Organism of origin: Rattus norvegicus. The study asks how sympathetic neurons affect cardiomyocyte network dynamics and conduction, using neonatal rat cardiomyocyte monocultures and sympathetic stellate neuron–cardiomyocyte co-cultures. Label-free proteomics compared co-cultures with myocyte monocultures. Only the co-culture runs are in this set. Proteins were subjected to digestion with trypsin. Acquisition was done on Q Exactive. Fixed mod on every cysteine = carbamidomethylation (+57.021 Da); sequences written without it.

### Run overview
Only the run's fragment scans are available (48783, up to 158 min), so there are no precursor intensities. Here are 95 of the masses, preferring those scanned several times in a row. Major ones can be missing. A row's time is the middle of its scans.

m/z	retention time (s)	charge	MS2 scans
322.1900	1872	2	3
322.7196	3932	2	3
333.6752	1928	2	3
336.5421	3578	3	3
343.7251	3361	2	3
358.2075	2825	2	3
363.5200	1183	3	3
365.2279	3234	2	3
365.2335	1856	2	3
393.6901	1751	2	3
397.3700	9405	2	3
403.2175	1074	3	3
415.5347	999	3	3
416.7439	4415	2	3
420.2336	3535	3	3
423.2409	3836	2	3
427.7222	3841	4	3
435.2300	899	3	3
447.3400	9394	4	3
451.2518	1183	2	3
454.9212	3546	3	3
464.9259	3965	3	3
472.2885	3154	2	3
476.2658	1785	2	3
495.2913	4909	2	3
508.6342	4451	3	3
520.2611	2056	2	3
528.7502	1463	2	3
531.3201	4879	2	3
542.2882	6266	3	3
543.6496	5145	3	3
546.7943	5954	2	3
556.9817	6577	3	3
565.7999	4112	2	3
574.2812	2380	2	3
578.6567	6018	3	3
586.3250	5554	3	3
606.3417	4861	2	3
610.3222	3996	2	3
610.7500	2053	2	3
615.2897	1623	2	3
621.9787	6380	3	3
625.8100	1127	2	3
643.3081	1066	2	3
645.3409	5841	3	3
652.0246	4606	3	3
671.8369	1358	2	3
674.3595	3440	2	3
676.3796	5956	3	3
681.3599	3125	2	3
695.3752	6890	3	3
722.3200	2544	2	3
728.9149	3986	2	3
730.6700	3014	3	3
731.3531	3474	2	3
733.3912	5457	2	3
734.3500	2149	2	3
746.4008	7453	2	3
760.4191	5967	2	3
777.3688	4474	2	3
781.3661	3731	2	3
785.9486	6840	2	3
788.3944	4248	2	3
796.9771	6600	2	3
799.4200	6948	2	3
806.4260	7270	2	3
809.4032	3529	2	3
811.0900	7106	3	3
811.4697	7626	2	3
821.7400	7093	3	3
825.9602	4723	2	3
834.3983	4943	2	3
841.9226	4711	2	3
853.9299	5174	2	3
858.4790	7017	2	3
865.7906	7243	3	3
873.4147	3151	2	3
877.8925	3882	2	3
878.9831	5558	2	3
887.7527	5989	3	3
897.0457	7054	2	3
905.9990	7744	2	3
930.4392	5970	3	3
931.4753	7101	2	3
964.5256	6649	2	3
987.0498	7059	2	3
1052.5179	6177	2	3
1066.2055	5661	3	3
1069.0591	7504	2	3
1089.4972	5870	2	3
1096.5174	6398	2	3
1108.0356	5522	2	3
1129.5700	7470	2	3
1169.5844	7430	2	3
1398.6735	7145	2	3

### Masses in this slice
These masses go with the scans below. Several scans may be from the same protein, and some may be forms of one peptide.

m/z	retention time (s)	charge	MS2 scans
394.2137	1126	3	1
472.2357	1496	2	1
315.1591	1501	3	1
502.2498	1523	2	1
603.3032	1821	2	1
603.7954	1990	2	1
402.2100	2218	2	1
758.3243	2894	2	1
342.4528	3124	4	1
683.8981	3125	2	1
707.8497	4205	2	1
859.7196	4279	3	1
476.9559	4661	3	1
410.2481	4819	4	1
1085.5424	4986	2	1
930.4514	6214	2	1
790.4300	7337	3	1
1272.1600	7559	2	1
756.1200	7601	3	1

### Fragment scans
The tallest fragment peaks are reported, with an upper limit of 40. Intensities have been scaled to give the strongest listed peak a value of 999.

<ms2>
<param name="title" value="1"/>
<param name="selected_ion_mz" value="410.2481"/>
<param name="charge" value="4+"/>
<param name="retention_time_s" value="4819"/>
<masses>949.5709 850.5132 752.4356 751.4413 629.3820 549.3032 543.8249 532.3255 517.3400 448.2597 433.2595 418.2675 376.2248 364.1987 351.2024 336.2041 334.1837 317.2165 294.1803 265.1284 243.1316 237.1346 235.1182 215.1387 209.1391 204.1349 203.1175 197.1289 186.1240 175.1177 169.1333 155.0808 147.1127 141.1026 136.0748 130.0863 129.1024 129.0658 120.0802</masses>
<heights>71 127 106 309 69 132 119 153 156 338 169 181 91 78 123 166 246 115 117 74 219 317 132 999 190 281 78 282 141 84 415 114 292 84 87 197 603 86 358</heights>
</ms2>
Assignments: 147.1127 (y1 +K); 204.1349 (y2 +G); 317.2165 (y3 +I); 418.2675 (y4 +T); 517.3400 (y5 +V); 751.4413 (y7 +PH); 376.2248 (y7^2); 850.5132 (y8 +V); 949.5709 (y9 +V); 543.8249 (y10^2 +H); 243.1316 (b2 +IE); 129.1024 (y1-H2O); 130.0863 (y1-NH3); 186.1240 (y2-H2O); 336.2041 (b6-H2O^2); 215.1387 (a2); 169.1333 (int(PV-CO)); 197.1289 (int(PV)); 209.1391 (int(VH-CO)); 235.1182 (int(PH)); 237.1346 (int(VH)); 532.3255 (int(PVHVV))
Potential peptides:
#1 IEIPVHVVPHVTIGK (prob. 99%)
Protein: Lys-63-specific deubiquitinase BRCC36 (Brcc3, B2RYM5)

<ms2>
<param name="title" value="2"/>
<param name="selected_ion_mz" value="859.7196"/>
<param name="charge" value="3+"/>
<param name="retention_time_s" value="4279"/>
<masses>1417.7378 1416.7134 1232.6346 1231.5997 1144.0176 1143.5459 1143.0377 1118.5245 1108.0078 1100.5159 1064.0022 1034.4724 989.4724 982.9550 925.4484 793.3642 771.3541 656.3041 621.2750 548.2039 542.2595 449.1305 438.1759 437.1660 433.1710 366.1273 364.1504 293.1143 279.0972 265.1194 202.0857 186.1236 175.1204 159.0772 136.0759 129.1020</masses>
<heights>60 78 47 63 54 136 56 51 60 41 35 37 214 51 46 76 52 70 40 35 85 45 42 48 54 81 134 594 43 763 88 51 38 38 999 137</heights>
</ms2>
Assignments: 542.2595 (y5); 656.3041 (y6 +N); 793.3642 (y7 +H); 989.4724 (y9 +PV); 1118.5245 (y10 +E); 1231.5997 (y11 +L); 1416.7134 (y13 +GK); 1064.0022 (y19^2); 1143.0377 (y21^2 +AS); 293.1143 (b2 +YE); 364.1504 (b3 +A); 1100.5159 (y10-H2O); 433.1710 (b4-H2O); 265.1194 (a2); 159.0772 (int(AS)); 186.1236 (int(GK)); 279.0972 (int(YD)); 437.1660 (int(ASYD)); 438.1759 (int(NHGE)); 136.0759 (imm. Y); 1143.5459 (y21^2 isotope)
Potential peptides:
#1 YEASYDMSDVGKLEPVHNHGELS (prob. 90%)
Protein: ATP-dependent 6-phosphofructokinase, platelet type (Pfkp, P47860)

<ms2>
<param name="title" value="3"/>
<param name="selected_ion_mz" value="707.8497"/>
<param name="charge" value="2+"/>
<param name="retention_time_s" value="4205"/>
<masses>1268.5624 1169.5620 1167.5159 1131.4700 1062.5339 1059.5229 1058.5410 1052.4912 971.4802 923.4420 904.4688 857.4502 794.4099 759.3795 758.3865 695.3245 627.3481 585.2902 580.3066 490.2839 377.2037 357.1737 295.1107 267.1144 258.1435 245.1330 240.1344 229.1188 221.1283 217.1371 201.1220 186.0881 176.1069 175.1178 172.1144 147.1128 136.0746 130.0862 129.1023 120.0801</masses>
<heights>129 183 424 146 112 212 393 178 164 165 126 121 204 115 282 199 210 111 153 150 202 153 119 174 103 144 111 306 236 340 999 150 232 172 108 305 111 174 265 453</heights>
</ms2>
Assignments: 147.1128 (y1 +K); 377.2037 (y3 +TE); 490.2839 (y4 +L); 627.3481 (y5 +H); 758.3865 (y6 +M); 857.4502 (y7 +V); 971.4802 (y8 +N); 1058.5410 (y9 +S); 229.1188 (b2 +DL); 357.1737 (b3 +Q); 129.1023 (y1-H2O); 130.0862 (y1-NH3); 258.1435 (y2-H2O); 1169.5620 (y10-NH3); 585.2902 (y10-NH3^2); 201.1220 (a2)
Potential peptides:
#1 DLQSNVMHLTEK (prob. 99%)
Protein: ATP-dependent 6-phosphofructokinase, platelet type (Pfkp, P47860)

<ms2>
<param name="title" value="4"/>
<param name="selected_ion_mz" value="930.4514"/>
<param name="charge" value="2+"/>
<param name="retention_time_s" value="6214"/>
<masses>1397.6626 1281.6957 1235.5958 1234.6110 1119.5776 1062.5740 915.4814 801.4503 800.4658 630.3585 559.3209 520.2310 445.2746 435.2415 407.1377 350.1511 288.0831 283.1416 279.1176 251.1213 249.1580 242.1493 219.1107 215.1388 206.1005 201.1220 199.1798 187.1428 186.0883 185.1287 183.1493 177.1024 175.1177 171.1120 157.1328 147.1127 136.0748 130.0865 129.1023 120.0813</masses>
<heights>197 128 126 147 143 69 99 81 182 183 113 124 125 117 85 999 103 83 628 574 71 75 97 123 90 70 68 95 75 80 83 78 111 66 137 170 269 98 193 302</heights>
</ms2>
Assignments: 147.1127 (y1 +K); 445.2746 (y4 +GQI); 559.3209 (y5 +N); 630.3585 (y6 +A); 800.4658 (y8 +GL); 915.4814 (y9 +D); 1062.5740 (y10 +F); 1119.5776 (y11 +G); 1234.6110 (y12 +D); 1397.6626 (y13 +Y); 279.1176 (b2 +MF); 350.1511 (b3 +A); 129.1023 (y1-H2O); 130.0865 (y1-NH3); 251.1213 (a2); 157.1328 (int(AI-CO)); 171.1120 (int(GL)); 185.1287 (int(AI)); 186.0883 (int(AN)); 219.1107 (int(FA)); 242.1493 (int(QI)); 120.0813 (imm. F); 136.0748 (imm. Y)
Potential peptides:
#1 MFAIYDGFDGLANGQIK (prob. 99%)
Protein: ATP-dependent 6-phosphofructokinase, platelet type (Pfkp, P47860)

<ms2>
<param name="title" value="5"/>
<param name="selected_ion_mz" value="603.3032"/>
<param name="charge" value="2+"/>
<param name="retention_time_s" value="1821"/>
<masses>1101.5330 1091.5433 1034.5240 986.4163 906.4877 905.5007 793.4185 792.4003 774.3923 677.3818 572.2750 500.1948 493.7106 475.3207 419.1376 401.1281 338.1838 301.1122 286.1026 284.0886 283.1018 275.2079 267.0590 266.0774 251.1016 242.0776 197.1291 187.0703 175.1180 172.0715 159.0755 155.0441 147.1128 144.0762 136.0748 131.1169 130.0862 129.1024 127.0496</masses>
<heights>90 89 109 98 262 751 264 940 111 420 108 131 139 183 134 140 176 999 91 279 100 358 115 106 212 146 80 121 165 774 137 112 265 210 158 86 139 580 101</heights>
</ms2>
Assignments: 147.1128 (y1 +K); 275.2079 (y2 +K); 475.3207 (y4 +TV); 677.3818 (y6 +SD); 792.4003 (y7 +D); 905.5007 (y8 +I); 1034.5240 (y9 +E); 1091.5433 (y10 +G); 172.0715 (b2 +NG); 301.1122 (b3 +E); 129.1024 (y1-H2O); 130.0862 (y1-NH3); 774.3923 (y7-H2O); 155.0441 (b2-NH3); 283.1018 (b3-H2O); 284.0886 (b3-NH3); 144.0762 (a2); 159.0755 (int(GE-CO)); 187.0703 (int(GE)); 419.1376 (int(DSDT))
Potential peptides:
#1 NGEIDSDTVKK (prob. 99%)
Protein: ATP-dependent 6-phosphofructokinase, platelet type (Pfkp, P47860)

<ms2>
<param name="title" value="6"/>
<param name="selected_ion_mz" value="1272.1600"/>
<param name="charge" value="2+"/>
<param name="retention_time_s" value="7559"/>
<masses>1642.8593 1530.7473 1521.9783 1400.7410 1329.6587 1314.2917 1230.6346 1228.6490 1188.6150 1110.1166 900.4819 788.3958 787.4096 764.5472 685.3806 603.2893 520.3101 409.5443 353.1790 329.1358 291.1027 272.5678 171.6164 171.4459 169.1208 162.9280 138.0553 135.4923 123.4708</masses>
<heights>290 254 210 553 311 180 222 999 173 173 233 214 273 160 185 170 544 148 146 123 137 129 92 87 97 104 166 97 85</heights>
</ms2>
Assignments: 1228.6490 (y11); 1400.7410 (y13 +AT); 1642.8593 (y15 +LE); 603.2893 (b6); 787.4096 (b8 +LA); 900.4819 (b9 +L)
Potential peptides:
#1 M[Oxidation]GVEAVLALLEATPETPACVVSLR as its M+1 isotope (prob. 90%)
Protein: ATP-dependent 6-phosphofructokinase, platelet type (Pfkp, P47860)

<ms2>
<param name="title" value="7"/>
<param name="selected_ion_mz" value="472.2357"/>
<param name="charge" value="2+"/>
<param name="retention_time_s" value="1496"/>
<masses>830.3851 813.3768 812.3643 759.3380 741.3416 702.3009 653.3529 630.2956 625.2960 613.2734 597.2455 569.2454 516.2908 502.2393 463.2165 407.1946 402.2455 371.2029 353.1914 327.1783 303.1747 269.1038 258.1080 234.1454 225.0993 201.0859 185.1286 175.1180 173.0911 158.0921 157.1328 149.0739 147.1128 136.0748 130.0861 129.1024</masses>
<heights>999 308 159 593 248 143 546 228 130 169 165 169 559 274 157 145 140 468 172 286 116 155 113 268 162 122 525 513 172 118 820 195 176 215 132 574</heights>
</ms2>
Assignments: 147.1128 (y1 +K); 234.1454 (y2 +S); 371.2029 (y3 +H); 502.2393 (y4 +M); 630.2956 (y5 +Q); 759.3380 (y6 +E); 830.3851 (y7 +A); 185.1286 (b2 +IA); 129.1024 (y1-H2O); 130.0861 (y1-NH3); 353.1914 (y3-H2O); 613.2734 (y5-NH3); 741.3416 (y6-H2O); 812.3643 (y7-H2O); 157.1328 (a2); 173.0911 (int(AE-CO)); 201.0859 (int(AE)); 225.0993 (int(HS)); 258.1080 (int(EQ)); 269.1038 (int(MH))
Potential peptides:
#1 IAEQMHSK (prob. 99%)
Protein: ATP-dependent 6-phosphofructokinase, platelet type (Pfkp, P47860)

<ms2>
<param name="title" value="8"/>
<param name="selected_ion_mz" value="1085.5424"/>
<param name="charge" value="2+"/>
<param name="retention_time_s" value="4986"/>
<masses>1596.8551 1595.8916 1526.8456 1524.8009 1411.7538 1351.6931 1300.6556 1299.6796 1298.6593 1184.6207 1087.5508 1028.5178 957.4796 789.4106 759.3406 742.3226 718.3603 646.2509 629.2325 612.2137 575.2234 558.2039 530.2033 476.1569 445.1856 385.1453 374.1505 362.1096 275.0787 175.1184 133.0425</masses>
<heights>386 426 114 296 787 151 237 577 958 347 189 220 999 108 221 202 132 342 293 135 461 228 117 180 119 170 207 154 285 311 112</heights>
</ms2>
Assignments: 175.1184 (y1 +R); 718.3603 (y7); 789.4106 (y8 +A); 957.4796 (y10 +PA); 1028.5178 (y11 +A); 1184.6207 (y13 +VG); 1298.6593 (y14 +N); 1411.7538 (y15 +I); 1595.8916 (y17 +AI); 362.1096 (b3 +SNC); 476.1569 (b4 +N); 575.2234 (b5 +V); 646.2509 (b6 +A); 759.3406 (b7 +I); 558.2039 (b5-NH3); 629.2325 (b6-NH3); 742.3226 (b7-NH3); 275.0787 (int(NC)); 374.1505 (int(CNV)); 445.1856 (int(CNVA)); 133.0425 (imm. C(cam))
Potential peptides:
#1 SNCNVAIINVGAPAAGMNAAVR (prob. 99%)
Protein: ATP-dependent 6-phosphofructokinase, platelet type (Pfkp, P47860)

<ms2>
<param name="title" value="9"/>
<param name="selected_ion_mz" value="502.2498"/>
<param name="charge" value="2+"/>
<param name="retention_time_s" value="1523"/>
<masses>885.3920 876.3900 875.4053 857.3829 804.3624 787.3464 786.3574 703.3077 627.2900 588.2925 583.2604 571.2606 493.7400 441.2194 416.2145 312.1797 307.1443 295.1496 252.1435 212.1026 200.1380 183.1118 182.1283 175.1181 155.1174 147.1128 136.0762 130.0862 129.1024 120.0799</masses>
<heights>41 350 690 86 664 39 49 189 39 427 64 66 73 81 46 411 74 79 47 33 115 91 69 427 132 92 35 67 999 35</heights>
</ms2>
Assignments: 175.1181 (y1 +R); 312.1797 (y2 +H); 441.2194 (y3 +E); 588.2925 (y4 +F); 703.3077 (y5 +D); 804.3624 (y6 +T); 875.4053 (y7 +A); 200.1380 (b2 +KA); 416.2145 (b4 +TD); 295.1496 (y2-NH3); 571.2606 (y4-NH3); 786.3574 (y6-H2O); 787.3464 (y6-NH3); 857.3829 (y7-H2O); 182.1283 (b2-H2O); 183.1118 (b2-NH3); 493.7400 (parent-NH3^2); 120.0799 (imm. F)
Potential peptides:
#1 KATDFEHR (prob. 99%)
Protein: ATP-dependent 6-phosphofructokinase, platelet type (Pfkp, P47860)

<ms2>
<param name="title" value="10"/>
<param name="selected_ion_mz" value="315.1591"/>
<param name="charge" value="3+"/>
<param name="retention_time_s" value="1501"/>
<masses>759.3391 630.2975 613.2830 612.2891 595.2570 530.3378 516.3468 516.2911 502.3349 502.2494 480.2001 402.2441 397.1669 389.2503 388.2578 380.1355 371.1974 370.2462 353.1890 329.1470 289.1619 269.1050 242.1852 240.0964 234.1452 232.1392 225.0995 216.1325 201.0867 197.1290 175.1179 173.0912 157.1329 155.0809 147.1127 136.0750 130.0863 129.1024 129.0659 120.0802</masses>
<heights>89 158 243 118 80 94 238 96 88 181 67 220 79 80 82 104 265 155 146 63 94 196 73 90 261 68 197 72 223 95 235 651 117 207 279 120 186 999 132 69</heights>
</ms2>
Same neutral mass as scan 7, at another charge and at about the same time. Recurring here: that scan's y1, y2, y3, y4, y5 and y6.
Assignments: 147.1127 (y1 +K); 234.1452 (y2 +S); 371.1974 (y3 +H); 502.2494 (y4 +M); 630.2975 (y5 +Q); 759.3391 (y6 +E); 129.1024 (y1-H2O); 130.0863 (y1-NH3); 216.1325 (y2-H2O); 353.1890 (y3-H2O); 612.2891 (y5-H2O); 613.2830 (y5-NH3); 157.1329 (a2); 329.1470 (int(AEQ)); 397.1669 (int(QMH))
Potential peptides:
#1 IAEQMHSK (prob. 99%)
Protein: ATP-dependent 6-phosphofructokinase, platelet type (Pfkp, P47860)

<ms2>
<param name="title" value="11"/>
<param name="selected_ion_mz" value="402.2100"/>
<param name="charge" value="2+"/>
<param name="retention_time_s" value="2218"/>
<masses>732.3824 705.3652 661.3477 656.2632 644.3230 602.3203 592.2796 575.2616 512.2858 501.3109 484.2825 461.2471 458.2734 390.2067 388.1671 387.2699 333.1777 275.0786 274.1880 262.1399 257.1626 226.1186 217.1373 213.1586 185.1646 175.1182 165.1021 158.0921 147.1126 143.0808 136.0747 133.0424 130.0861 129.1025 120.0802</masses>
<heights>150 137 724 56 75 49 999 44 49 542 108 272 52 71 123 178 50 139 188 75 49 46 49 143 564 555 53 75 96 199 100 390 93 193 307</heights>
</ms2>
Assignments: 175.1182 (y1 +R); 274.1880 (y2 +V); 387.2699 (y3 +L); 501.3109 (y4 +N); 661.3477 (y5 +C); 732.3824 (y6 +A); 143.0808 (b2 +AA); 158.0921 (y1-NH3); 257.1626 (y2-NH3); 484.2825 (y4-NH3); 644.3230 (y5-NH3); 185.1646 (int(LV-CO)); 213.1586 (int(LV)); 275.0786 (int(CN)); 133.0424 (imm. C(cam))
Potential peptides:
#1 AACNLVR (prob. 90%)
Protein: ATP-dependent 6-phosphofructokinase, platelet type (Pfkp, P47860)

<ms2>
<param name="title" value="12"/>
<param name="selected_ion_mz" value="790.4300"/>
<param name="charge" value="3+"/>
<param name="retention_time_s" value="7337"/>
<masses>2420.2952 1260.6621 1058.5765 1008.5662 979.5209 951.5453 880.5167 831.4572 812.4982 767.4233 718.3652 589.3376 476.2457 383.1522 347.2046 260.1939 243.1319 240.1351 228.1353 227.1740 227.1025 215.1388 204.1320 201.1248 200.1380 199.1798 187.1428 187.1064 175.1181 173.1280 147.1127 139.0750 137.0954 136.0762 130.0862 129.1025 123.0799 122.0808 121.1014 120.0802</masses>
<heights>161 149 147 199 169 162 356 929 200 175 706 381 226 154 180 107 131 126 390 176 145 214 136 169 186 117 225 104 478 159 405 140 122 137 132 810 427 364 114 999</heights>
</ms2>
Assignments: 175.1181 (y1 +R); 347.2046 (y3 +AT); 476.2457 (y4 +E); 589.3376 (y5 +L); 718.3652 (y6 +E); 831.4572 (y7 +L); 1058.5765 (y9 +NL); 1260.6621 (y11 +DS); 767.4233 (b7); 880.5167 (b8 +L); 951.5453 (b9 +A); 1008.5662 (b10 +G); 228.1353 (int(AGV))
Potential peptides:
#1 KPGLEELLAGVDSNLLELEATR as its M+2 isotope (prob. 99%)
Protein: E3 ubiquitin-protein ligase TRIM56 (Trim56, A6J044)

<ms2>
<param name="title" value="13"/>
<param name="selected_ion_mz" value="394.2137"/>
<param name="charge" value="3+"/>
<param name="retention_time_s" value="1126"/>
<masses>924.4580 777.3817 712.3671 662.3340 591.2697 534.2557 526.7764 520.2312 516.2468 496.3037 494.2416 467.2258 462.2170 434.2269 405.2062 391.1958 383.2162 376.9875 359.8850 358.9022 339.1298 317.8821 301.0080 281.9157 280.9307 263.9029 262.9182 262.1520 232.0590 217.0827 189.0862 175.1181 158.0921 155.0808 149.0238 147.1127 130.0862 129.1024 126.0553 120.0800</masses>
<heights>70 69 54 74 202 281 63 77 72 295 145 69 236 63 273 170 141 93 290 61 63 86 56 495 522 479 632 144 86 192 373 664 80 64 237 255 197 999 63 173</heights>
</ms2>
Assignments: 175.1181 (y1 +R); 405.2062 (y7^2); 924.4580 (y8 +D); 526.7764 (y9^2 +K); 129.1024 (b2^2 +KK); 158.0921 (y1-NH3); 120.0800 (imm. F)
Potential peptides:
#1 KKDSVTAFER (prob. 50%)
Protein: Microtubule-associated protein 9 (Map9, D3ZAG3), if the peptide is right

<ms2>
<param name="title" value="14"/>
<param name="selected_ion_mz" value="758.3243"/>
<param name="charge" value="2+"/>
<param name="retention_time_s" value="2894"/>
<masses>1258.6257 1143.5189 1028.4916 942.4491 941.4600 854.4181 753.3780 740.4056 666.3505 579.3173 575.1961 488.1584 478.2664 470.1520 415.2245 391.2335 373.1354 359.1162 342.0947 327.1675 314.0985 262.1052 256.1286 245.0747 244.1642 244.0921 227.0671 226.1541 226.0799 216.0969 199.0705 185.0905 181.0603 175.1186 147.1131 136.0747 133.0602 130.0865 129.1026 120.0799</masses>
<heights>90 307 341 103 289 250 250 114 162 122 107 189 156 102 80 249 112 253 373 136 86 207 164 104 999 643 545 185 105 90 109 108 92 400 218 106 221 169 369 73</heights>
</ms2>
Assignments: 147.1131 (y1 +K); 244.1642 (y2 +P); 391.2335 (y3 +F); 478.2664 (y4 +S); 579.3173 (y5 +T); 666.3505 (y6 +S); 753.3780 (y7 +S); 854.4181 (y8 +T); 941.4600 (y9 +S); 1028.4916 (y10 +S); 1143.5189 (y11 +D); 245.0747 (b2 +[Acetyl]-SD); 373.1354 (b3 +Q); 488.1584 (b4 +D); 575.1961 (b5 +S); 129.1026 (y1-H2O); 130.0865 (y1-NH3); 226.1541 (y2-H2O); 227.0671 (b2-H2O); 470.1520 (b4-H2O); 216.0969 (int(DQ-CO)); 244.0921 (int(DQ)); 120.0799 (imm. F)
Potential peptides:
#1 [Acetyl]-SDQDSSTSSTSFPK (prob. 99%)
Protein: ATP-dependent 6-phosphofructokinase, platelet type (Pfkp, P47860)

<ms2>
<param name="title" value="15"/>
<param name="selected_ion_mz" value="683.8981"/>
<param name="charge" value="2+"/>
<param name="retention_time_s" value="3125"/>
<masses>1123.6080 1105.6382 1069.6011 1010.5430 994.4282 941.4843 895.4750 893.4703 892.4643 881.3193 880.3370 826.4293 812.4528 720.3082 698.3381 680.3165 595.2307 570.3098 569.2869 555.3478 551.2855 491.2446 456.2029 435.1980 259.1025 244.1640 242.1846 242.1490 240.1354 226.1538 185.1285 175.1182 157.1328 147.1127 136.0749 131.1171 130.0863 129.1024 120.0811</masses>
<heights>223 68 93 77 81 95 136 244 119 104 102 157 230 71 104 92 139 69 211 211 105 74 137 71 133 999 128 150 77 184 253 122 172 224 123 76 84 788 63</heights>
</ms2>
Assignments: 147.1127 (y1 +K); 244.1640 (y2 +P); 812.4528 (y7); 941.4843 (y8 +E); 1069.6011 (y9 +K); 185.1285 (b2 +LA); 555.3478 (b5 +IKE); 1010.5430 (b9); 129.1024 (y1-H2O); 130.0863 (y1-NH3); 226.1538 (y2-H2O); 1105.6382 (b10-H2O); 157.1328 (a2)
Potential peptides:
#1 LAIKEPDDKIPK (prob. 99%)
Protein: ATP-dependent 6-phosphofructokinase, platelet type (Pfkp, P47860)

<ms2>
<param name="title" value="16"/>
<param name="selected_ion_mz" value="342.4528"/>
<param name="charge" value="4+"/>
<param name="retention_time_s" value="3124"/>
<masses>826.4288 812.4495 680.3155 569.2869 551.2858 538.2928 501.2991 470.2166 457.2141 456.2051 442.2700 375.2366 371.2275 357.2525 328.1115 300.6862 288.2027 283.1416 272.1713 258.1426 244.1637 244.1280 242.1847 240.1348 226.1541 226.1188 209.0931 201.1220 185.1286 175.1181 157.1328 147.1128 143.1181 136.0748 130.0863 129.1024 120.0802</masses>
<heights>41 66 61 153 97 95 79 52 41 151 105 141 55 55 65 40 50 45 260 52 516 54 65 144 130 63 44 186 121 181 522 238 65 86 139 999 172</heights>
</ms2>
Same neutral mass as scan 15, at another charge and at about the same time. The peaks in common include scan 15's b2, y1, y2 and y7.
Assignments: 147.1128 (y1 +K); 244.1637 (y2 +P); 357.2525 (y3 +I); 300.6862 (y5^2 +DK); 812.4495 (y7 +PD); 185.1286 (b2 +LA); 129.1024 (y1-H2O); 130.0863 (y1-NH3); 226.1541 (y2-H2O); 157.1328 (a2); 328.1115 (int(PDD)); 371.2275 (int(IKE)); 456.2051 (int(PDDK))
Potential peptides:
#1 LAIKEPDDKIPK (prob. 99%)
Protein: ATP-dependent 6-phosphofructokinase, platelet type (Pfkp, P47860)

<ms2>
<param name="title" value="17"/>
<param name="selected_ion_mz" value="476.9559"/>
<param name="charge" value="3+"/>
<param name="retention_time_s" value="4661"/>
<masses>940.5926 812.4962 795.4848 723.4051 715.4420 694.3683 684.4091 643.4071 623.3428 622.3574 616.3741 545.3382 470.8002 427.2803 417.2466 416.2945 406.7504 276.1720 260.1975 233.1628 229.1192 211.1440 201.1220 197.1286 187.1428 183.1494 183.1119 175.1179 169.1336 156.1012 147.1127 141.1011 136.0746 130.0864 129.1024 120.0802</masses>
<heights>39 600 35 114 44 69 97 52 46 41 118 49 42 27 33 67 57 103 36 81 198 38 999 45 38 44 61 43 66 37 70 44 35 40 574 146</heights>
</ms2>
Assignments: 147.1127 (y1 +K); 416.2945 (y3 +LR); 545.3382 (y4 +E); 616.3741 (y5 +A); 715.4420 (y6 +V); 812.4962 (y7 +P); 406.7504 (y7^2); 940.5926 (y8 +K); 470.8002 (y8^2); 229.1192 (b2 +DL); 129.1024 (y1-H2O); 130.0864 (y1-NH3); 795.4848 (b7-H2O); 201.1220 (a2); 169.1336 (int(PV-CO)); 197.1286 (int(PV)); 276.1720 (int(FK)); 120.0802 (imm. F)
Potential peptides:
#1 DLLFKPVAELRK (prob. 99%)
Protein: ATP-dependent 6-phosphofructokinase, platelet type (Pfkp, P47860)

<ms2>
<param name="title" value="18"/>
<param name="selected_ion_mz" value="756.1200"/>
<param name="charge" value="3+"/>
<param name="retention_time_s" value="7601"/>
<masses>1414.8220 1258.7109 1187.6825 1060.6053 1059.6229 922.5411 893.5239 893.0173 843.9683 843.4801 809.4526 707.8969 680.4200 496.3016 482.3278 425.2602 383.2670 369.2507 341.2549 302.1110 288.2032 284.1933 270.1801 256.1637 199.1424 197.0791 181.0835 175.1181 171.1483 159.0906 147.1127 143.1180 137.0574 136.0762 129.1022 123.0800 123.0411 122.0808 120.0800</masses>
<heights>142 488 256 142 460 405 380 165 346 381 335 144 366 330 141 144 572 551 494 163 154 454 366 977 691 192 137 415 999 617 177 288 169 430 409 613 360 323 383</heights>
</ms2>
Assignments: 175.1181 (y1 +R); 288.2032 (y2 +L); 425.2602 (y3 +H); 496.3016 (y4 +A); 680.4200 (y6 +AL); 809.4526 (y7 +E); 922.5411 (y8 +L); 1059.6229 (y9 +H); 1187.6825 (y10 +Q); 1258.7109 (y11 +A); 707.8969 (y13^2 +GV); 843.4801 (y16^2 +GTL); 893.0173 (y17^2 +V); 199.1424 (b2 +VV); 256.1637 (b3 +G); 369.2507 (b4 +L); 482.3278 (b5 +L); 171.1483 (a2); 341.2549 (a4); 270.1801 (int(VGL)); 383.2670 (int(VGLL))
Potential peptides:
#1 VVGLLVGTLGVAQHLEALAHLR (prob. 90%)
Protein: 2-(3-amino-3-carboxypropyl)histidine synthase subunit 2 (Dph2, Q568Y2)

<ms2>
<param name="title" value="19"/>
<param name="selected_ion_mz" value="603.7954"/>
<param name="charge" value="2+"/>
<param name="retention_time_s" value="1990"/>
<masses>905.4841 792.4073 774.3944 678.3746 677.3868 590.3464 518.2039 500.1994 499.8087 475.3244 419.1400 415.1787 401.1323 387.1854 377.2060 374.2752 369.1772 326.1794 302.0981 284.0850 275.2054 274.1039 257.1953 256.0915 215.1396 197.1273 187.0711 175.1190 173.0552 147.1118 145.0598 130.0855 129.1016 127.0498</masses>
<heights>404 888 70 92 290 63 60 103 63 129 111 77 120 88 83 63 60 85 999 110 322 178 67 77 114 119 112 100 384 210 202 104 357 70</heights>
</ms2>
Against scan 5, the neutral mass is about 0.98 Da heavier. The peaks in common include scan 5's y1, y2, y4, y6, y7 and y8. Shifted by that mass: scan 5's b2 to 173.0552, b3 to 302.0981.
Assignments: 147.1118 (y1 +K); 275.2054 (y2 +K); 374.2752 (y3 +V); 475.3244 (y4 +T); 590.3464 (y5 +D); 677.3868 (y6 +S); 792.4073 (y7 +D); 905.4841 (y8 +I); 173.0552 (b2 +N[Deamidated]G); 302.0981 (b3 +E); 415.1787 (b4 +I); 129.1016 (y1-H2O); 130.0855 (y1-NH3); 257.1953 (y2-H2O); 774.3944 (y7-H2O); 284.0850 (b3-H2O); 145.0598 (a2); 274.1039 (a3); 387.1854 (a4); 187.0711 (int(GE)); 419.1400 (int(DSDT))
Potential peptides:
#1 N[Deamidated]GEIDSDTVKK (prob. 98%)
Protein: ATP-dependent 6-phosphofructokinase, platelet type (Pfkp, P47860)

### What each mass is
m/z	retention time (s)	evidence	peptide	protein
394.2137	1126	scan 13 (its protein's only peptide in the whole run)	KKDSVTAFER (only a guess)	Map9, if the peptide is right (rests on one peptide)
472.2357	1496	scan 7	IAEQMHSK	Pfkp
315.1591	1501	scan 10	IAEQMHSK	Pfkp
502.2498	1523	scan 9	KATDFEHR	Pfkp
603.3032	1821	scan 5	NGEIDSDTVKK	Pfkp
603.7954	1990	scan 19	N[Deamidated]GEIDSDTVKK	Pfkp
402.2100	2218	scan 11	AACNLVR	Pfkp
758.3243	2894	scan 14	[Acetyl]-SDQDSSTSSTSFPK	Pfkp
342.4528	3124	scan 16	LAIKEPDDKIPK	Pfkp
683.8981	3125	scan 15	LAIKEPDDKIPK	Pfkp
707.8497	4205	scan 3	DLQSNVMHLTEK	Pfkp
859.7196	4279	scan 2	YEASYDMSDVGKLEPVHNHGELS	Pfkp
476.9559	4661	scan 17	DLLFKPVAELRK	Pfkp
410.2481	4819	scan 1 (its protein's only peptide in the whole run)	IEIPVHVVPHVTIGK	Brcc3 (rests on one peptide)
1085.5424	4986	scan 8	SNCNVAIINVGAPAAGMNAAVR	Pfkp
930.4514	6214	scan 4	MFAIYDGFDGLANGQIK	Pfkp
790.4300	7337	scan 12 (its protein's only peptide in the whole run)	KPGLEELLAGVDSNLLELEATR as its M+2 isotope	Trim56 (rests on one peptide)
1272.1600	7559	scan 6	M[Oxidation]GVEAVLALLEATPETPACVVSLR as its M+1 isotope	Pfkp
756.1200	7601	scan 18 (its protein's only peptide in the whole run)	VVGLLVGTLGVAQHLEALAHLR	Dph2 (rests on one peptide)

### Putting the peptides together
- Scans 2, 3, 4, 5, 6, 7, 8, 9, 10, 11, 14, 15, 16, 17 and 19: 12 peptides of ATP-dependent 6-phosphofructokinase, platelet type (Pfkp, P47860). These scans cover residues 2-15, 110-116, 151-161, 325-348, 397-430, 443-459, 491-498, 614-625, 726-744 and 764-786 of its 788 residues.